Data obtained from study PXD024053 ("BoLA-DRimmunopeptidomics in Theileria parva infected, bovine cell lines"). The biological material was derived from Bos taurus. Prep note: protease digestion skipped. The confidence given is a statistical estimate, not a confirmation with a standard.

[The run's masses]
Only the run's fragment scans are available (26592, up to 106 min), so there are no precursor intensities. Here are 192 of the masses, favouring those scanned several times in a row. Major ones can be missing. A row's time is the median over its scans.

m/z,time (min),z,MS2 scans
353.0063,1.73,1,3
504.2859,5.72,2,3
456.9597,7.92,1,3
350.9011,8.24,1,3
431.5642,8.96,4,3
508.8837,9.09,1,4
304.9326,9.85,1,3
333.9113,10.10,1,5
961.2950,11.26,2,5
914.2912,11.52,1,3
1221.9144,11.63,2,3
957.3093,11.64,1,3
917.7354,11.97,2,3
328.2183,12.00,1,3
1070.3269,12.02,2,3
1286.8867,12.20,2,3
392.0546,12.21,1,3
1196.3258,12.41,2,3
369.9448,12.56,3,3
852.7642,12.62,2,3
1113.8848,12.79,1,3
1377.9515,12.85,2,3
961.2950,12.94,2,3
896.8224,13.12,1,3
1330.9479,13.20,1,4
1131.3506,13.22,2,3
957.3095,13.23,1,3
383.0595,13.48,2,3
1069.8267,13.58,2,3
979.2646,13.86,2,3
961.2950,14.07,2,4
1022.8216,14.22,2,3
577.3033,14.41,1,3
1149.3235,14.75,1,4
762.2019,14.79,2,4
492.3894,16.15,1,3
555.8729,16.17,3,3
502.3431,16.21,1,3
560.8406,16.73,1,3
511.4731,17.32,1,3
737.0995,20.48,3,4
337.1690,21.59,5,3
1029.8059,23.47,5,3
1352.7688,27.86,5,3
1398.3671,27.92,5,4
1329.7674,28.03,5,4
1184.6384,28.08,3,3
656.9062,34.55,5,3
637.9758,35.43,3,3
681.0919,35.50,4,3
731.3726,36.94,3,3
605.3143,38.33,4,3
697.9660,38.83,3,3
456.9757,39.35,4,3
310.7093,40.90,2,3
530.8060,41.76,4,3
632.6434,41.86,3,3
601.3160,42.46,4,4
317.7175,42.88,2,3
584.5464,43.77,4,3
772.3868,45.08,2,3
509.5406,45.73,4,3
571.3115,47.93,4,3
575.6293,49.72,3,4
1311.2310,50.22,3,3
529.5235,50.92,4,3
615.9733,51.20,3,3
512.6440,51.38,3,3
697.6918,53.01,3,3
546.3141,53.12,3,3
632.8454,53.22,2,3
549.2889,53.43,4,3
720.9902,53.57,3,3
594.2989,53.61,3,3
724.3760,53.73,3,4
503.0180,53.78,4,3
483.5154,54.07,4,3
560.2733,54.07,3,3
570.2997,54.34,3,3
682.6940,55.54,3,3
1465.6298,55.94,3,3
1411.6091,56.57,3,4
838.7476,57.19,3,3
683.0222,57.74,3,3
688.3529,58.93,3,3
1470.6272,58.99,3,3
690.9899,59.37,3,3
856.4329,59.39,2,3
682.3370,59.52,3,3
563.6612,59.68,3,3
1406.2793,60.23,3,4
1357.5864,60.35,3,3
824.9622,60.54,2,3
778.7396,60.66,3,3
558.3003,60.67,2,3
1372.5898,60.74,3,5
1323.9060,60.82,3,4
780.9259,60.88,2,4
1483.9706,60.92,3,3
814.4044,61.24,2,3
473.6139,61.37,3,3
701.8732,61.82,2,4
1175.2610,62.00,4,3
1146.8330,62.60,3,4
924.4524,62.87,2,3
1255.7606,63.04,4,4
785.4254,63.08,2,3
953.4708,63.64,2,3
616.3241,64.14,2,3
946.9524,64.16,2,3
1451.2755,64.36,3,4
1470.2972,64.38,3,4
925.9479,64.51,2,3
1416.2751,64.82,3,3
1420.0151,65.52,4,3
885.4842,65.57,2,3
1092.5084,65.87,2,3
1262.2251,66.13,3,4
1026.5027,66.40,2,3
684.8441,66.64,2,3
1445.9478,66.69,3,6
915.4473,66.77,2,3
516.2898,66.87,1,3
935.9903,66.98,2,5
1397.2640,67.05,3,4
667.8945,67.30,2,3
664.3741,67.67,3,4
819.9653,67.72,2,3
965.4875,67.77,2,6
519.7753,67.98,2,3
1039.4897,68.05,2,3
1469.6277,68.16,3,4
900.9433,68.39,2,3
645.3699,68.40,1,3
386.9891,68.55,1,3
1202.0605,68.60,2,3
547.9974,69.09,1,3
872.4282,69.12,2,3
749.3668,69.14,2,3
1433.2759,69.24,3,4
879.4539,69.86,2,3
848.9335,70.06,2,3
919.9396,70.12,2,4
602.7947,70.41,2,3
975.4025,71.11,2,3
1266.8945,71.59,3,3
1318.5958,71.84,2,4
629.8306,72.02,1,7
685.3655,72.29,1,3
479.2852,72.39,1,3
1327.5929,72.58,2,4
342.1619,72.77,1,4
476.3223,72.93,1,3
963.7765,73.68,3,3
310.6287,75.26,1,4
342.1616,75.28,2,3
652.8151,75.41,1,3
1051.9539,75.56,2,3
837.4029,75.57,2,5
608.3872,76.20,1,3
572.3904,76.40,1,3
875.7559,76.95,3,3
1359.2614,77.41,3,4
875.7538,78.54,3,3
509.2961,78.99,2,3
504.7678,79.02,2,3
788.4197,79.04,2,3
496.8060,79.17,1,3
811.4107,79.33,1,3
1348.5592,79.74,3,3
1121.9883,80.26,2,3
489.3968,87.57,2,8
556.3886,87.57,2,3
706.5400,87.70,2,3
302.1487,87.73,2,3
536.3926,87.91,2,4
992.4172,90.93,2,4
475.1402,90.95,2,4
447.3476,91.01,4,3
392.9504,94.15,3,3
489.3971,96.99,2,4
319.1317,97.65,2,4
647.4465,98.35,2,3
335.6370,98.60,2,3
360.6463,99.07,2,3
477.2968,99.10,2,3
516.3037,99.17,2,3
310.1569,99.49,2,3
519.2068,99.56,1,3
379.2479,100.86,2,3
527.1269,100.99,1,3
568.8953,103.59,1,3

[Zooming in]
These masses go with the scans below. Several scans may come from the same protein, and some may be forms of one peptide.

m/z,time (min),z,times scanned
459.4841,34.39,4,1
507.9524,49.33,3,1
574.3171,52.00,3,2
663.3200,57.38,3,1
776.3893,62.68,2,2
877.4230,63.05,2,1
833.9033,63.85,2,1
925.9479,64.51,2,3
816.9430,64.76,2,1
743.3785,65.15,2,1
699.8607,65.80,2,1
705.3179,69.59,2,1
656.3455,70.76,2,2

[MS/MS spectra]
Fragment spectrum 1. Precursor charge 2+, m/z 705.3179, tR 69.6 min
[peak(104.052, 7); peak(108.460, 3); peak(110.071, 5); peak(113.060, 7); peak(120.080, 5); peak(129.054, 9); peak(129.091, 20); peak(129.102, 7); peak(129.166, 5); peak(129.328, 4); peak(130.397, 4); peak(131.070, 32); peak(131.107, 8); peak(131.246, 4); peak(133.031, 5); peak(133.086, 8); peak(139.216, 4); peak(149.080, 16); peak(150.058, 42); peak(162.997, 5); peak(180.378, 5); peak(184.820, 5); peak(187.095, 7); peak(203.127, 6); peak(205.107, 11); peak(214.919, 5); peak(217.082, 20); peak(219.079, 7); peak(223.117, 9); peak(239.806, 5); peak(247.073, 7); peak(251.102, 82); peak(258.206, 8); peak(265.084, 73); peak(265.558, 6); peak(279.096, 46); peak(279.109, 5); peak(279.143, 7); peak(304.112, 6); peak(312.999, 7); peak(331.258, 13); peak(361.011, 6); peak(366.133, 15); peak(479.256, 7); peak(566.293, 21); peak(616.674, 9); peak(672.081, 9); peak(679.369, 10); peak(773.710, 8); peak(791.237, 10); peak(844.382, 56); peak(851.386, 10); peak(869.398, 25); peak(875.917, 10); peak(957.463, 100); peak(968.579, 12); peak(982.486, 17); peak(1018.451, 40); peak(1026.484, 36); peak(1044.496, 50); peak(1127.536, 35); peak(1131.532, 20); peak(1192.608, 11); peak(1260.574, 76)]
Fragment assignments:
ion	m/z
y1 +M	150.058
y2 +D	265.084
y3 +T	366.133
y9	1018.451
y10 +L	1131.532
b2 +DY	279.096
b7	844.382
b8 +I	957.463
b9 +S	1044.496
b11 +TD	1260.574
y2-H2O	247.073
b9-H2O	1026.484
b10-H2O	1127.536
a2	251.102
int(TD)	217.082
int(STD)	304.112
int(LHDI)	479.256
imm. M	104.052
imm. H	110.071
Proposed peptide: DYLSLHDISTDM
Assignment confidence: firm
Protein: RING-type E3 ubiquitin transferase (RFFL, A0AAA9SIZ7)

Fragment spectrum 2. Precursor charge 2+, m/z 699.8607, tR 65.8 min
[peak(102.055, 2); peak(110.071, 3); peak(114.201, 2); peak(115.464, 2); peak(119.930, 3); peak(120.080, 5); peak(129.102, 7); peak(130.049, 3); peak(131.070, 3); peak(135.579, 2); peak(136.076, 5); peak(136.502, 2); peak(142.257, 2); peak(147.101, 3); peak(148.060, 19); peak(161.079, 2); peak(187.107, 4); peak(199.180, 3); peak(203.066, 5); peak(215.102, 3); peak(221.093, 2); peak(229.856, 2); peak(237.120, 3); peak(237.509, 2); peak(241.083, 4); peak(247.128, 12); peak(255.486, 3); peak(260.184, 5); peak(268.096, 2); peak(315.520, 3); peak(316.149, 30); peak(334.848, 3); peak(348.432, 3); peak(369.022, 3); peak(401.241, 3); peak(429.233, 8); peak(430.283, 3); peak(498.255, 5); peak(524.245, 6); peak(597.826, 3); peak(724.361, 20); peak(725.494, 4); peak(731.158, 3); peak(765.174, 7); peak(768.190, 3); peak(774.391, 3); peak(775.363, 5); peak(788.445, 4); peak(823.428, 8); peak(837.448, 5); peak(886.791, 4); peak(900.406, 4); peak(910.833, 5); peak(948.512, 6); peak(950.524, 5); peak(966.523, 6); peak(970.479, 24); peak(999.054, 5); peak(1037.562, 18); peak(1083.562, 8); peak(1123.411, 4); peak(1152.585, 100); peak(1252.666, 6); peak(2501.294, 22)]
Fragment assignments:
ion	m/z
y1 +E	148.060
y2 +V	247.128
y9	970.479
y10 +I	1083.562
b2 +SD	203.066
b3 +L	316.149
b4 +I	429.233
b9	966.523
b10 +A	1037.562
b11 +D	1152.585
y1-H2O	130.049
b5-H2O	498.255
b9-H2O	948.512
a4	401.241
int(DV-CO)	187.107
int(DV)	215.102
imm. E	102.055
imm. H	110.071
Proposed peptide: SDLISIHSLADVE
Assignment confidence: firm
Protein: Lymphocyte antigen 75 (LY75, E1BC77)

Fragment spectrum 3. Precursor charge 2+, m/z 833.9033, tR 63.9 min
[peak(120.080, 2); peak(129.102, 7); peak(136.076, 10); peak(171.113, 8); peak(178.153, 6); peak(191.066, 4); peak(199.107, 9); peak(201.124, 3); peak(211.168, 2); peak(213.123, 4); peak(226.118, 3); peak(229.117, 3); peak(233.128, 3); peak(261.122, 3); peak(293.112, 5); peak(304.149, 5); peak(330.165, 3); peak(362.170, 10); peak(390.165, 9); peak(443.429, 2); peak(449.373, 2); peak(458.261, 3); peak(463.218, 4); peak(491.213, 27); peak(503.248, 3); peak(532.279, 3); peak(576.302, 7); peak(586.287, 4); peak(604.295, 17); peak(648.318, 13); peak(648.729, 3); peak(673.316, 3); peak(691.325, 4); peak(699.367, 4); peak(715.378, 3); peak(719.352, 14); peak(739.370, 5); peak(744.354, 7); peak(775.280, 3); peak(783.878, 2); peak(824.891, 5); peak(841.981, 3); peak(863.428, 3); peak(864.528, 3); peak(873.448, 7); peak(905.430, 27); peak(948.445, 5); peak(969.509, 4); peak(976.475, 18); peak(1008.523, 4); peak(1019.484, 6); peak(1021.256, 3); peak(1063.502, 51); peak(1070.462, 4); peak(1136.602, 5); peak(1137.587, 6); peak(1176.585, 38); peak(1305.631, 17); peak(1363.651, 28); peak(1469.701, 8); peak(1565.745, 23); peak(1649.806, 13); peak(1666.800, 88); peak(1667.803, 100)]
Fragment assignments:
ion	m/z
y2 +GD	191.066
y3 +L	304.149
y6 +KTD	648.318
y7 +A	719.352
y8 +W	905.430
y9 +A	976.475
y10 +S	1063.502
y11 +I	1176.585
y12 +E	1305.631
y14 +PY	1565.745
b2 +TP	199.107
b3 +Y	362.170
b4 +E	491.213
b5 +I	604.295
b6 +S	691.325
b8 +AW	948.445
b9 +A	1019.484
b12 +KTD	1363.651
b5-H2O	586.287
b6-H2O	673.316
b7-H2O	744.354
a2	171.113
a4	463.218
a5	576.302
p-H2O^2+	824.891
p	1666.800
int(IS)	201.124
int(DL)	229.117
int(PY-CO)	233.128
int(PY)	261.122
int(YE)	293.112
int(EIS)	330.165
int(PYE)	390.165
int(KTDL)	458.261
int(PYEI)	503.248
imm. Y	136.076
p M+1	1667.803
Proposed peptide: TPYEISAWAKTDLGD
Assignment confidence: firm
Protein: Sortilin-related receptor (SORL1, A0AAA9TD06)

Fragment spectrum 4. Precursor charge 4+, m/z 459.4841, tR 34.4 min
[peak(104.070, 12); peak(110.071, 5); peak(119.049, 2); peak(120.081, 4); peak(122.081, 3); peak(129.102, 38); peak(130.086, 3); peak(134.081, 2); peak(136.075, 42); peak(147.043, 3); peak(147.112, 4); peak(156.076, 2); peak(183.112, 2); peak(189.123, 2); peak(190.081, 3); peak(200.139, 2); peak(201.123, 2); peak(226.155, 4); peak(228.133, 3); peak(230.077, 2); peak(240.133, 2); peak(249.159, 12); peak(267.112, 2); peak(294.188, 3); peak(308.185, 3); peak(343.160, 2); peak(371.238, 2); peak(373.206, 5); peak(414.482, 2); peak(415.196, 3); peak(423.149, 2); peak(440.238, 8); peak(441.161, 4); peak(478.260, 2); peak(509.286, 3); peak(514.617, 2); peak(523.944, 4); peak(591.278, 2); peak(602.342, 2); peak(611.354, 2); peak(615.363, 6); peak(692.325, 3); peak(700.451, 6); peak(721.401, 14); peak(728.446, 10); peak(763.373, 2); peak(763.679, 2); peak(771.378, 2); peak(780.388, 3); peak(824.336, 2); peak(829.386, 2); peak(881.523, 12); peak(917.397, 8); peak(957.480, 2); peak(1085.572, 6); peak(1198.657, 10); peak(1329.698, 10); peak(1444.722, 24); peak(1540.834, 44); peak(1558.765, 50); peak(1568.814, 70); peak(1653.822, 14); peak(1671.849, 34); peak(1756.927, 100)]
Fragment assignments:
ion	m/z
y1 +K	147.112
y3 +PE	373.206
y5 +MS	591.278
y6 +T	692.325
y7 +H	829.386
y7^2+	415.196
y8 +K	957.480
y9 +K	1085.572
y10 +I	1198.657
y11 +M	1329.698
y12 +D	1444.722
y13 +N	1558.765
y14 +L	1671.849
b13^2+	780.388
y1-H2O	129.102
y1-NH3	130.086
b13-H2O^2+	771.378
a2	249.159
int(LND)	343.160
imm. H	110.071
imm. Y	136.075
Proposed peptide: YLNDMIKKHTMSPEK
Assignment confidence: firm
Protein: Lymphocyte antigen 75 (LY75, E1BC77)

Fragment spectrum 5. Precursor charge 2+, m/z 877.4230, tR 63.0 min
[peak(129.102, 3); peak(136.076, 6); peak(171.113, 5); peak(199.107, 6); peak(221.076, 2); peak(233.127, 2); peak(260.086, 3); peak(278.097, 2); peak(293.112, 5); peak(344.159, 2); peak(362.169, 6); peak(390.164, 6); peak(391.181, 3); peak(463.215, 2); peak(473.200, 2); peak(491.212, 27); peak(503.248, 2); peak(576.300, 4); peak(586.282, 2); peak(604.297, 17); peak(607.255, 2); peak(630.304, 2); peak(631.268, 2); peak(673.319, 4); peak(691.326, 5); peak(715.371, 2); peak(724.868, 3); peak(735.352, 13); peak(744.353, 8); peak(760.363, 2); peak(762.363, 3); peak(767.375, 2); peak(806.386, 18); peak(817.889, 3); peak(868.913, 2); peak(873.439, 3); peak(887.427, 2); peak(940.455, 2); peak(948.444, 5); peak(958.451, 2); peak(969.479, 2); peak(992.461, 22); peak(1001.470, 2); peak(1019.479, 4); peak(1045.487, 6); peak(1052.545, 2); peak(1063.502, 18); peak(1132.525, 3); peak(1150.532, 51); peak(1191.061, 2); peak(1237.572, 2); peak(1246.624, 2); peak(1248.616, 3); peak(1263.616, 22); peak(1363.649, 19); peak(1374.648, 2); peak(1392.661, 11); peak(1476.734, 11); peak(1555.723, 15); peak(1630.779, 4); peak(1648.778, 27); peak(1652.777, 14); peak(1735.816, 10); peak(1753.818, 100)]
Compared with scan 3, the neutral mass is about 87.04 Da heavier. Shared peaks include scan 3's b2, b3, b4, b5, b6, b8, b9 and b12. Shifted by that mass: that scan's y2 to 278.097 (y3 here), y3 to 391.181 (y4 here), y6 to 735.352 (y7 here), y7 to 806.386 (y8 here), y8 to 992.461 (y9 here).
Fragment assignments:
ion	m/z
y2 +DS	221.076
y3 +G	278.097
y4 +L	391.181
y6 +TD	607.255
y7 +K	735.352
y8 +A	806.386
y9 +W	992.461
y10 +A	1063.502
y11 +S	1150.532
y12 +I	1263.616
y13 +E	1392.661
y14 +Y	1555.723
y15 +P	1652.777
b2 +TP	199.107
b3 +Y	362.169
b4 +E	491.212
b5 +I	604.297
b6 +S	691.326
b7 +A	762.363
b8 +W	948.444
b9 +A	1019.479
b11 +KT	1248.616
b12 +D	1363.649
b13 +L	1476.734
b14^2+ +G	767.375
b15 +D	1648.778
y3-H2O	260.086
y10-H2O	1045.487
y11-H2O	1132.525
y13-H2O	1374.648
y15-H2O^2+	817.889
b3-H2O	344.159
b4-H2O	473.200
b5-H2O	586.282
b6-H2O	673.319
b7-H2O	744.353
b9-H2O	1001.470
b15-H2O	1630.779
a2	171.113
a4	463.215
a5	576.300
p	1753.818
int(YE)	293.112
int(PYE)	390.164
int(PYEI)	503.248
imm. Y	136.076
Proposed peptide: TPYEISAWAKTDLGDS
Assignment confidence: firm
Protein: Sortilin-related receptor (SORL1, A0AAA9TD06)

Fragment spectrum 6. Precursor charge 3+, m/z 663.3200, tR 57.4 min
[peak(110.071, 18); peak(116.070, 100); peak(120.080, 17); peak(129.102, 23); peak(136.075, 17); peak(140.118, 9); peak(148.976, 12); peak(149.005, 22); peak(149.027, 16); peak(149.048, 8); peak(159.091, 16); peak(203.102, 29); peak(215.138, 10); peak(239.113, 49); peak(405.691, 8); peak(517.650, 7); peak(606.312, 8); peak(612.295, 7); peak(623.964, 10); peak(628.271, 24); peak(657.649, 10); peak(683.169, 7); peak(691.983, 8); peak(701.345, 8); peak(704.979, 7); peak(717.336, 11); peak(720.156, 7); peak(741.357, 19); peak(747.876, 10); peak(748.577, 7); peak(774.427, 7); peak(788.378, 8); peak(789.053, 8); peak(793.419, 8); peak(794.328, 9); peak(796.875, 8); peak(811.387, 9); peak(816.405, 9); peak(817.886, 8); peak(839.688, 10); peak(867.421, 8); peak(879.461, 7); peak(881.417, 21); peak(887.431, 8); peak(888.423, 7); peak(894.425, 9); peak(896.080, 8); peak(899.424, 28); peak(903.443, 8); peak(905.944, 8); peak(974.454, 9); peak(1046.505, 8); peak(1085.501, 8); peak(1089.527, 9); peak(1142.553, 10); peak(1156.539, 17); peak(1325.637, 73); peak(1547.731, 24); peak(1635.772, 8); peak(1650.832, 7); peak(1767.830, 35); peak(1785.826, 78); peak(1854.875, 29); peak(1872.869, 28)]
Fragment assignments:
ion	m/z
y1 +P	116.070
y2 +S	203.102
y9	903.443
y10 +W	1089.527
b2 +HT	239.113
b5 +PYE	628.271
b6 +I	741.357
b8 +SA	899.424
b9 +W	1085.501
b10 +A	1156.539
b16	1785.826
b17 +S	1872.869
y11-H2O	1142.553
y15-H2O^2+	817.886
b7-H2O^2+	405.691
b8-H2O	881.417
b16-H2O	1767.830
b17-H2O	1854.875
imm. H	110.071
imm. Y	136.075
imm. W	159.091
Proposed peptide: HTPYEISAWAKTDLGDSP
Assignment confidence: good
Protein: Sortilin-related receptor (SORL1, A0AAA9TD06)

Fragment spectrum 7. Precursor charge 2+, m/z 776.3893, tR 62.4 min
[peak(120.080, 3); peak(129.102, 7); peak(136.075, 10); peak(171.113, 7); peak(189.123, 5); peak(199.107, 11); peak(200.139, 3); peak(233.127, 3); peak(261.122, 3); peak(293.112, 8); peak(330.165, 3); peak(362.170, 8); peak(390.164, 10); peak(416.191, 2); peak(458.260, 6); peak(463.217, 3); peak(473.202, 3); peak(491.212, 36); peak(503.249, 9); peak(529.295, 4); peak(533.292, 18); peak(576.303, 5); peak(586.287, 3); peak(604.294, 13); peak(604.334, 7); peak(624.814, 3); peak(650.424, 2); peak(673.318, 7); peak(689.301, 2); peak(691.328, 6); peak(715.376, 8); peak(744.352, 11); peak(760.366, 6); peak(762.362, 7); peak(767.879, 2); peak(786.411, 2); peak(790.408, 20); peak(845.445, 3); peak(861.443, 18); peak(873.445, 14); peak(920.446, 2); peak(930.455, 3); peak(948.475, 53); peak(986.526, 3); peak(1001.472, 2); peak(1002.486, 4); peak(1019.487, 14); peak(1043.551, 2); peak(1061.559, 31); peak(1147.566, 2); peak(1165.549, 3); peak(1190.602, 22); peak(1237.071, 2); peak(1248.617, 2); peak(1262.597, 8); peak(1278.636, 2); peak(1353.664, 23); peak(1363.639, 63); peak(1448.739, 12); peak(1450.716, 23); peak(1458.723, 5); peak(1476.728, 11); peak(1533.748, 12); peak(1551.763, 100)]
Compared with scan 3, this peptide measures about 115.03 Da lighter. Shared peaks include scan 3's b2, b3, b4, b5, b6, b9 and b12. Moved by the same mass: scan 3's y3 to 189.123 (y2 here), y6 to 533.292 (y5 here), y7 to 604.334 (y6 here), y8 to 790.408 (y7 here), y9 to 861.443 (y8 here).
Fragment assignments:
ion	m/z
y2 +LG	189.123
y5 +KTD	533.292
y6 +A	604.334
y7 +W	790.408
y8 +A	861.443
y9 +S	948.475
y10 +I	1061.559
y11 +E	1190.602
y12 +Y	1353.664
y13 +P	1450.716
b2 +TP	199.107
b3 +Y	362.170
b4 +E	491.212
b5 +I	604.294
b6 +S	691.328
b7 +A	762.362
b9 +WA	1019.487
b10 +K	1147.566
b11 +T	1248.617
b11^2+	624.814
b12 +D	1363.639
b13 +L	1476.728
y10-H2O	1043.551
b4-H2O	473.202
b5-H2O	586.287
b6-H2O	673.318
b7-H2O	744.352
b9-H2O	1001.472
b13-H2O	1458.723
a2	171.113
a4	463.217
a5	576.303
a13	1448.739
p-NH3^2+	767.879
p	1551.763
int(AK)	200.139
int(PY-CO)	233.127
int(PY)	261.122
int(YE)	293.112
int(EIS)	330.165
int(PYE)	390.164
int(SAWA)	416.191
int(KTDL)	458.260
int(PYEI)	503.249
imm. Y	136.075
Proposed peptide: TPYEISAWAKTDLG
Assignment confidence: firm
Protein: Sortilin-related receptor (SORL1, A0AAA9TD06)

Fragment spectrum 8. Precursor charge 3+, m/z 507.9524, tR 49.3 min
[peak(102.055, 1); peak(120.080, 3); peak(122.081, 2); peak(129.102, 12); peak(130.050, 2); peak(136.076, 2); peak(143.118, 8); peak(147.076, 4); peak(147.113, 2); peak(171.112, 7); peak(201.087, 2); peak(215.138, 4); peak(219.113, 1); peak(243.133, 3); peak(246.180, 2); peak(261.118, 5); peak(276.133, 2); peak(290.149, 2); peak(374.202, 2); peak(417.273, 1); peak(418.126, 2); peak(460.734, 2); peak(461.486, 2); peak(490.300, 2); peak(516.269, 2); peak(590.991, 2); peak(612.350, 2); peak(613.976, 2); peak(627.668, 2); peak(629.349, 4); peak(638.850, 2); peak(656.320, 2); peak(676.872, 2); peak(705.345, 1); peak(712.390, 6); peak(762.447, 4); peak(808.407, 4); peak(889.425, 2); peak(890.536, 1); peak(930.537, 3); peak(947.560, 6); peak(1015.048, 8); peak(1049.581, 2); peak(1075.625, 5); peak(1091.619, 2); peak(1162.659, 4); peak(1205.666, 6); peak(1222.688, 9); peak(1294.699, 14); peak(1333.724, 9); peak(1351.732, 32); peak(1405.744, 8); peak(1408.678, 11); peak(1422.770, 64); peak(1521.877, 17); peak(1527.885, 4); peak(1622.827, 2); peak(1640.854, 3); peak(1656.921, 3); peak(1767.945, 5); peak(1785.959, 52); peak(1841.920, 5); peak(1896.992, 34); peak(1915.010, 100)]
Fragment assignments:
ion	m/z
y1 +Q	147.076
y2 +N	261.118
y3 +L	374.202
y6 +FKI	762.447
y7 +K	890.536
y8 +G	947.560
y9 +Q	1075.625
y10 +F	1222.688
y11 +E	1351.732
y12 +A	1422.770
b2 +VA	171.112
y1-NH3	130.050
y8-NH3	930.537
y10-NH3	1205.666
y11-H2O	1333.724
y12-NH3	1405.744
a2	143.118
imm. E	102.055
imm. F	120.080
Proposed peptide: VAEFQGKFKILNQ
Assignment confidence: firm
Protein: Bone marrow stromal antigen 2 type A-1 (bst-2A1, J7M5G6)

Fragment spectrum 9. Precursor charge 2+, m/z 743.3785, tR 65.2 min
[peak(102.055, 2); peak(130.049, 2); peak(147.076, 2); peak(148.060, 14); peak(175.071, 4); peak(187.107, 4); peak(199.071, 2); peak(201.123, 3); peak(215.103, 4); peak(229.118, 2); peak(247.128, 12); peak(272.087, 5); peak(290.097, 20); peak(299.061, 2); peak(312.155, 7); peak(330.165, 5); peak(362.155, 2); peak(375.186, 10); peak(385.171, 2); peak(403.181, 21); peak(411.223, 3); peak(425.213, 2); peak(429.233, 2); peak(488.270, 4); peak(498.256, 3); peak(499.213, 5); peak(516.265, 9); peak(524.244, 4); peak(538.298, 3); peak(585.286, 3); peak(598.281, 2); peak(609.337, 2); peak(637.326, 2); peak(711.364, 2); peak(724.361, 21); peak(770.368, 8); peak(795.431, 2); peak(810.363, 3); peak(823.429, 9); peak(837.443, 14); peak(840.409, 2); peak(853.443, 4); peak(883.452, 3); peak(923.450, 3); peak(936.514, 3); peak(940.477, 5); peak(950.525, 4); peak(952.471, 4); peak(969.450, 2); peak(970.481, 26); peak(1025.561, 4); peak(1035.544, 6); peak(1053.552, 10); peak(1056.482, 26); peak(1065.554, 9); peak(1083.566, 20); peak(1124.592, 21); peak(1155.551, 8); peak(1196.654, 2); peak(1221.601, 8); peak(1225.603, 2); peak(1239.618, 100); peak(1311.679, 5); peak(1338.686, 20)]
Relative to scan 2, this peptide measures about 87.04 Da heavier. Shared peaks include that scan's y1, y2, y9 and y10. Moved by the same mass: that scan's b2 to 290.097 (b3 here), b3 to 403.181 (b4 here), b4 to 516.265 (b5 here), b9 to 1053.552 (b10 here), b10 to 1124.592 (b11 here).
Fragment assignments:
ion	m/z
y1 +E	148.060
y2 +V	247.128
y3 +D	362.155
y7	770.368
y8 +I	883.452
y9 +S	970.481
y10 +I	1083.566
y11 +L	1196.654
y12 +D	1311.679
b2 +SS	175.071
b3 +D	290.097
b4 +L	403.181
b5 +I	516.265
b8 +SIH	853.443
b9 +S	940.477
b10 +L	1053.552
b11 +A	1124.592
b12 +D	1239.618
b13 +V	1338.686
y1-H2O	130.049
y2-H2O	229.118
y9-H2O	952.471
y10-H2O	1065.554
b3-H2O	272.087
b4-H2O	385.171
b5-H2O	498.256
b6-H2O	585.286
b10-H2O	1035.544
b12-H2O	1221.601
a2	147.076
a4	375.186
a5	488.270
a10	1025.561
int(DV-CO)	187.107
int(IS)	201.123
int(DV)	215.103
int(SIHS)	425.213
imm. E	102.055
Proposed peptide: SSDLISIHSLADVE
Assignment confidence: firm
Protein: Lymphocyte antigen 75 (LY75, E1BC77)
Likely also present: ESLVSEEIVHDLD [z=2] - b3 330.165, b4 429.233, y4 499.213, y5 598.281, y6 711.364, y7 840.409, y8 969.450, y9 1056.482, y10 1155.551

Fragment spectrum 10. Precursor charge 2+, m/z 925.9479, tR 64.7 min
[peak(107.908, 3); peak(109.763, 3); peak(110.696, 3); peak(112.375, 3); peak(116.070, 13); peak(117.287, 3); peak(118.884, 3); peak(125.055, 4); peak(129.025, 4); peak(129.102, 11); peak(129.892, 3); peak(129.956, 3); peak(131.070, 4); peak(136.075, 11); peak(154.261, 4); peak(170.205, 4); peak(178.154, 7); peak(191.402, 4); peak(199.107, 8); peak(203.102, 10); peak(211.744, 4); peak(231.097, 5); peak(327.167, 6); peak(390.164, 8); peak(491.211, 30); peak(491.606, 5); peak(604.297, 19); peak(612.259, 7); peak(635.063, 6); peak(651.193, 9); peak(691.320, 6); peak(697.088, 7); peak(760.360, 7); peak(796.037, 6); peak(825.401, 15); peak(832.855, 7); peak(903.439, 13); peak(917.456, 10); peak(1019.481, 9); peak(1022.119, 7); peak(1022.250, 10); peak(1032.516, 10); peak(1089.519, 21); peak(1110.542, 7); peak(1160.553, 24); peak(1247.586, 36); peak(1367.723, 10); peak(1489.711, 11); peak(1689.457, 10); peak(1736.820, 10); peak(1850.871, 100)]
Against scan 5, the neutral mass is about 97.05 Da heavier. Recurring here: that scan's b2, b4, b5 and b9. Moved by the same mass: scan 5's y8 to 903.439 (y9 here), y9 to 1089.519 (y10 here), y10 to 1160.553 (y11 here), y11 to 1247.586 (y12 here), y13 to 1489.711 (y14 here).
Fragment assignments:
ion	m/z
y1 +P	116.070
y2 +S	203.102
y9	903.439
y10 +W	1089.519
y11 +A	1160.553
y12 +S	1247.586
y14 +EI	1489.711
b2 +TP	199.107
b4 +YE	491.211
b5 +I	604.297
b9	1019.481
p	1850.871
int(PYE)	390.164
imm. Y	136.075
Proposed peptide: TPYEISAWAKTDLGDSP
Assignment confidence: firm
Protein: Sortilin-related receptor (SORL1, A0AAA9TD06)

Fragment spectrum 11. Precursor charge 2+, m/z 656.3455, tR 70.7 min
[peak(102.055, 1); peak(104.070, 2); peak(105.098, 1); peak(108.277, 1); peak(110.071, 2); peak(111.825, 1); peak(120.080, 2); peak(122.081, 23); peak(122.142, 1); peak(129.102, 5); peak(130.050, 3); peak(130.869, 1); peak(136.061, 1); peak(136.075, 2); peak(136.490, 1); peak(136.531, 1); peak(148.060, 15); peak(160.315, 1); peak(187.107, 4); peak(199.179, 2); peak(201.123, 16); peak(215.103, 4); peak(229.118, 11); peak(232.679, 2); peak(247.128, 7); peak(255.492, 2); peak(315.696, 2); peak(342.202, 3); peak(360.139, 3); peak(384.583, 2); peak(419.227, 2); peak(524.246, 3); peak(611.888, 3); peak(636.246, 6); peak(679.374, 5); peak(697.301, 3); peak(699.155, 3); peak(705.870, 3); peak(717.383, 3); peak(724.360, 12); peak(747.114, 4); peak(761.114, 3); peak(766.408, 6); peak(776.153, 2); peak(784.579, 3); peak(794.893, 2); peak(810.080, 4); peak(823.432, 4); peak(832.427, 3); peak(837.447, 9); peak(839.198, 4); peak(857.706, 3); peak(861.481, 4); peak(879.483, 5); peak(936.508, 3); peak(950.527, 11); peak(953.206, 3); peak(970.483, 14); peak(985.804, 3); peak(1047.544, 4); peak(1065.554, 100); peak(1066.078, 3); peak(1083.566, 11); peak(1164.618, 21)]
Against scan 2, the neutral mass is about 87.03 Da lighter. Shared peaks include that scan's y1, y2, y9 and y10. Moved by the same mass: scan 2's b3 to 229.118 (b2 here), b4 to 342.202 (b3 here), b9 to 879.483 (b8 here), b10 to 950.527 (b9 here), b11 to 1065.554 (b10 here).
Fragment assignments:
ion	m/z
y1 +E	148.060
y2 +V	247.128
y9	970.483
y10 +I	1083.566
b2 +DL	229.118
b3 +I	342.202
b6 +SIH	679.374
b7 +S	766.408
b8 +L	879.483
b9 +A	950.527
b10 +D	1065.554
b11 +V	1164.618
y1-H2O	130.050
b8-H2O	861.481
b10-H2O	1047.544
a2	201.123
int(DV-CO)	187.107
int(DV)	215.103
imm. E	102.055
imm. H	110.071
Proposed peptide: DLISIHSLADVE
Assignment confidence: firm
Protein: Lymphocyte antigen 75 (LY75, E1BC77)

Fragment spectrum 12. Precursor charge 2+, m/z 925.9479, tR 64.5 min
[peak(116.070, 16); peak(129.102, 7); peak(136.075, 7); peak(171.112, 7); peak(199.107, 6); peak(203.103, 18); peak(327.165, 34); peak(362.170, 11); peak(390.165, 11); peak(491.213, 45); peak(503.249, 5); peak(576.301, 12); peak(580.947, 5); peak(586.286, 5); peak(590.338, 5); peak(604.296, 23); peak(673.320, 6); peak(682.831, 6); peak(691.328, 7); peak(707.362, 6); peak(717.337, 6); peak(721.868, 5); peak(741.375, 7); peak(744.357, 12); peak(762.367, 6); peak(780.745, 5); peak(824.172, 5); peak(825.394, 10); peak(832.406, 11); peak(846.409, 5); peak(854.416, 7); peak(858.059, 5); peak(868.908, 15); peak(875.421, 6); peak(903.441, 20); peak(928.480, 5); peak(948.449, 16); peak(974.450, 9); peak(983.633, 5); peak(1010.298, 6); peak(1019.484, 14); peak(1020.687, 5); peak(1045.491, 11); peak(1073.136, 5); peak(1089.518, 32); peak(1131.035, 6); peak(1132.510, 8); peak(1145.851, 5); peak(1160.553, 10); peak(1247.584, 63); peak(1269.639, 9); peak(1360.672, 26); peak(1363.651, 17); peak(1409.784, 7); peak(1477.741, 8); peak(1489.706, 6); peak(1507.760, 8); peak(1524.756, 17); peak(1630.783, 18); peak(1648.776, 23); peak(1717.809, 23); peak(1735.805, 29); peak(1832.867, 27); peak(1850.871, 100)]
Same precursor as scan 10 and at about the same time. The peaks in common include scan 10's b9, y1, y2, y9, y10, y11, y12 and y14.
Fragment assignments:
ion	m/z
y1 +P	116.070
y2 +S	203.103
y8	832.406
y9 +A	903.441
y10 +W	1089.518
y11 +A	1160.553
y12 +S	1247.584
y13 +I	1360.672
y14 +E	1489.706
y16^2+ +PY	875.421
b2 +TP	199.107
b3 +Y	362.170
b4 +E	491.213
b5 +I	604.296
b6 +S	691.328
b7 +A	762.367
b8 +W	948.449
b9 +A	1019.484
b12 +KTD	1363.651
b15 +LGD	1648.776
b16 +S	1735.805
b5-H2O	586.286
b6-H2O	673.320
b7-H2O	744.357
b15-H2O	1630.783
b16-H2O	1717.809
a2	171.112
a5	576.301
p	1850.871
int(PYE)	390.165
int(PYEI)	503.249
imm. Y	136.075
Proposed peptide: TPYEISAWAKTDLGDSP
Assignment confidence: firm
Protein: Sortilin-related receptor (SORL1, A0AAA9TD06)

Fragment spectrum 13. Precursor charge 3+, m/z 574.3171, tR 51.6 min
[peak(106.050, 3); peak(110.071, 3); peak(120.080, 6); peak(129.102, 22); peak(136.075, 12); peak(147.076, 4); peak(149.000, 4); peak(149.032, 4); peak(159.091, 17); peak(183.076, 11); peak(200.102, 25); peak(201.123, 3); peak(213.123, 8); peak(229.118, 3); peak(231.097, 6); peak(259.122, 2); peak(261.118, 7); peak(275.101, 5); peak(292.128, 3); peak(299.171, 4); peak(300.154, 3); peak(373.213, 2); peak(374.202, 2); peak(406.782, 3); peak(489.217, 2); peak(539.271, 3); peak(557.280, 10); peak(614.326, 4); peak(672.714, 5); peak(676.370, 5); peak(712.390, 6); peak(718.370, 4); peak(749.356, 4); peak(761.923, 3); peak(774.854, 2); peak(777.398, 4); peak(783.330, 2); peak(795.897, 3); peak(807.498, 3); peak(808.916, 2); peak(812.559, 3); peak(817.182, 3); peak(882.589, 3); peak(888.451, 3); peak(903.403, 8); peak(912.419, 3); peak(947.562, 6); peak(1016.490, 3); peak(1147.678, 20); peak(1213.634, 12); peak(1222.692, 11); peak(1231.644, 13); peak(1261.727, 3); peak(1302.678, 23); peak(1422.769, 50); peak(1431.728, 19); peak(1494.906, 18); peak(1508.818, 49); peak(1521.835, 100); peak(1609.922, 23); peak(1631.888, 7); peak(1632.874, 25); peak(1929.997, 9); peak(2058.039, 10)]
Compared with scan 8, the neutral mass is about 199.09 Da heavier. Recurring here: scan 8's y1, y2, y3, y8, y10 and y12.
Fragment assignments:
ion	m/z
y1 +Q	147.076
y2 +N	261.118
y3 +L	374.202
y8	947.562
y10 +FQ	1222.692
y11^2+ +E	676.370
y12 +A	1422.769
y13 +V	1521.835
b2 +AQ	200.102
b3 +V	299.171
y6-NH3^2+	373.213
y14-H2O	1631.888
y14-NH3	1632.874
b2-NH3	183.076
int(VAE)	300.154
imm. F	120.080
Proposed peptide: AQVAEFQGKFKILNQ
Assignment confidence: firm
Protein: Bone marrow stromal antigen 2 type A-1 (bst-2A1, J7M5G6)

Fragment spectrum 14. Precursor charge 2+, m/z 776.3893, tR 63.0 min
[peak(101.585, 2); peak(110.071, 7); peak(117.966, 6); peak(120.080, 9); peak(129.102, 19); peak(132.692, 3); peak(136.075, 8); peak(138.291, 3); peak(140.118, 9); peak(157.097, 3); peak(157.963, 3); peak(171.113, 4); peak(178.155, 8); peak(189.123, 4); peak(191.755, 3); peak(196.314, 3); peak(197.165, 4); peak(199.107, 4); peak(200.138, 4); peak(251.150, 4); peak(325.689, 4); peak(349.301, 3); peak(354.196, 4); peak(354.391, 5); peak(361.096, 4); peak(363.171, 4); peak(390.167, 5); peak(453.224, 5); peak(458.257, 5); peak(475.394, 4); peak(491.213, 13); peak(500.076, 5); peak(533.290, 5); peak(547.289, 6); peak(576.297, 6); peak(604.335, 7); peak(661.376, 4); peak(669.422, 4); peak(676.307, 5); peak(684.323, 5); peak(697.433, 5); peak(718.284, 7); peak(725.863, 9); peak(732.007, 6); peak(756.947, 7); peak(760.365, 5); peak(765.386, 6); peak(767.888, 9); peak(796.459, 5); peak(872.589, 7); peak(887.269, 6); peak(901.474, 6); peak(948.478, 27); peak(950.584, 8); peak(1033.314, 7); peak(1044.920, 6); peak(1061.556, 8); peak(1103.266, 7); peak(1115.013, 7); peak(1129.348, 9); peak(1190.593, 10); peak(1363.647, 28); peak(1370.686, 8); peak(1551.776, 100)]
The same precursor as scan 7. Recurring here: scan 7's b4, b12, y2, y5, y6, y9, y10 and y11.
Fragment assignments:
ion	m/z
y2 +LG	189.123
y5 +KTD	533.290
y6 +A	604.335
y9 +SAW	948.478
y10 +I	1061.556
y11 +E	1190.593
y13^2+ +PY	725.863
b2 +TP	199.107
b4 +YE	491.213
b12	1363.647
a2	171.113
int(PYE)	390.167
int(KTDL)	458.257
imm. Y	136.075
Proposed peptide: TPYEISAWAKTDLG
Assignment confidence: firm
Protein: Sortilin-related receptor (SORL1, A0AAA9TD06)

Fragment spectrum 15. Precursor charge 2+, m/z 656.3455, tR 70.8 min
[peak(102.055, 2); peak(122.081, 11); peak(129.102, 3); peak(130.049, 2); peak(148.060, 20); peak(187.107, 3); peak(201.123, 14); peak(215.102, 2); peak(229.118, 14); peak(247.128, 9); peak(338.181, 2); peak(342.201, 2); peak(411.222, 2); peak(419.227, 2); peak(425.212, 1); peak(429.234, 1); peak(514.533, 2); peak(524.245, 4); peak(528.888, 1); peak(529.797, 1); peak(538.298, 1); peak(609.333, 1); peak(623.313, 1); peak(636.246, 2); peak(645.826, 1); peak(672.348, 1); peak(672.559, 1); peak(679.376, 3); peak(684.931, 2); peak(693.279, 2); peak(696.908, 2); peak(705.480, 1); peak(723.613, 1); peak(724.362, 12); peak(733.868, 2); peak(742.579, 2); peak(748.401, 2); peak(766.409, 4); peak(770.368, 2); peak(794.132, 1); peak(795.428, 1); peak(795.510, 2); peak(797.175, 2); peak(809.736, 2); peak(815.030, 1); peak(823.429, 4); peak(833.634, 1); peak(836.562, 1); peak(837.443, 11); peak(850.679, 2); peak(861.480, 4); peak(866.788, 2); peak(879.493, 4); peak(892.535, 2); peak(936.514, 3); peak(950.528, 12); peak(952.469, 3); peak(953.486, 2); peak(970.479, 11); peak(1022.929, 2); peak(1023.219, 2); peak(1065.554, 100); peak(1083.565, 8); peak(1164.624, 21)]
The same precursor as scan 11 and at about the same time. Recurring here: that scan's b8, b9, b10, b11, y1, y2, y9 and y10.
Fragment assignments:
ion	m/z
y1 +E	148.060
y2 +V	247.128
y7	770.368
y9 +SI	970.479
y10 +I	1083.565
b2 +DL	229.118
b3 +I	342.201
b4 +S	429.234
b6 +IH	679.376
b7 +S	766.409
b8 +L	879.493
b9 +A	950.528
b10 +D	1065.554
b11 +V	1164.624
y1-H2O	130.049
y9-H2O	952.469
b4-H2O	411.222
b7-H2O	748.401
b8-H2O	861.480
a2	201.123
int(DV-CO)	187.107
int(DV)	215.102
int(SIH)	338.181
int(SIHS)	425.212
imm. E	102.055
Proposed peptide: DLISIHSLADVE
Assignment confidence: firm
Protein: Lymphocyte antigen 75 (LY75, E1BC77)

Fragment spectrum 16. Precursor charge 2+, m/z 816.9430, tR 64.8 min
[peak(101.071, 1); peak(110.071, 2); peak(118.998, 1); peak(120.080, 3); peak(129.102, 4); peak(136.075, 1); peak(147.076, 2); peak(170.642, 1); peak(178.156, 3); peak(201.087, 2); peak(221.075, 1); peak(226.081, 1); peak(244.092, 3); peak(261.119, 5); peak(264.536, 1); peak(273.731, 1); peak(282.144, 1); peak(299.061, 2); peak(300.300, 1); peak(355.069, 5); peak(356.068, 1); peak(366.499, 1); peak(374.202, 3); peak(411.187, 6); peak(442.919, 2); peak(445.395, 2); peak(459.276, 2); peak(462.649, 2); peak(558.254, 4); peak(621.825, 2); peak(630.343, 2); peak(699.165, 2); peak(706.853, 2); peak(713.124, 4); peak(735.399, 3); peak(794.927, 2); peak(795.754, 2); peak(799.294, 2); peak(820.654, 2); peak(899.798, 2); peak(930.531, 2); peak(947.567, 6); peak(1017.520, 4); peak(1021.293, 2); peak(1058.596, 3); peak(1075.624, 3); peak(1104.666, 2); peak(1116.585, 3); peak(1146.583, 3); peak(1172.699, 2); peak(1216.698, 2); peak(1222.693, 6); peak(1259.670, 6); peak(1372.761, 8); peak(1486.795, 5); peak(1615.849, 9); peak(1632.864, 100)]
Against scan 13, this peptide measures about 88.06 Da lighter. Recurring here: scan 13's y1, y2, y3, y8 and y10.
Fragment assignments:
ion	m/z
y1 +Q	147.076
y2 +N	261.119
y3 +L	374.202
y8	947.567
y9 +Q	1075.624
y10 +F	1222.693
b3 +[Gln->pyro-Glu]-QVA	282.144
b4 +E	411.187
b5 +F	558.254
b10	1146.583
b11 +I	1259.670
b11^2+	630.343
b12 +L	1372.761
b13 +N	1486.795
y2-NH3	244.092
y8-NH3	930.531
y9-NH3	1058.596
b11-NH3^2+	621.825
b13-NH3^2+	735.399
p	1632.864
imm. Q	101.071
imm. F	120.080
Proposed peptide: [Gln->pyro-Glu]-QVAEFQGKFKILNQ
Assignment confidence: firm
Protein: Bone marrow stromal antigen 2 type A-1 (bst-2A1, J7M5G6)

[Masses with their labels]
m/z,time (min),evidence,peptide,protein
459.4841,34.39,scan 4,YLNDMIKKHTMSPEK,LY75
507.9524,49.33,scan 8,VAEFQGKFKILNQ,bst-2A1
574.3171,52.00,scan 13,AQVAEFQGKFKILNQ,bst-2A1
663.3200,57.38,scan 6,HTPYEISAWAKTDLGDSP,SORL1
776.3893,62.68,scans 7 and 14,TPYEISAWAKTDLG,SORL1
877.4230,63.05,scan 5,TPYEISAWAKTDLGDS,SORL1
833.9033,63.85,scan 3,TPYEISAWAKTDLGD,SORL1
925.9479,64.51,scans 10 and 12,TPYEISAWAKTDLGDSP,SORL1
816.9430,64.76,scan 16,[Gln->pyro-Glu]-QVAEFQGKFKILNQ,bst-2A1
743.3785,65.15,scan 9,SSDLISIHSLADVE,LY75
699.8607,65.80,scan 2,SDLISIHSLADVE,LY75
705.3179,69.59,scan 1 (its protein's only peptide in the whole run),DYLSLHDISTDM,RFFL (rests on one peptide)
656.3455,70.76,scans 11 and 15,DLISIHSLADVE,LY75

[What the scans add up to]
- Scans 2, 4, 9, 11 and 15: 4 peptides of Lymphocyte antigen 75 (LY75, E1BC77). These scans cover residues 394-407 and 541-555 of its 1732 residues.
- Scans 3, 5, 6, 7, 10, 12 and 14: 5 peptides of Sortilin-related receptor (SORL1, A0AAA9TD06). These scans cover residues 1839-1856 of its 2240 residues.
- Scans 8, 13 and 16: 3 peptides of Bone marrow stromal antigen 2 type A-1 (bst-2A1, J7M5G6). These scans cover residues 116-130 of its 175 residues.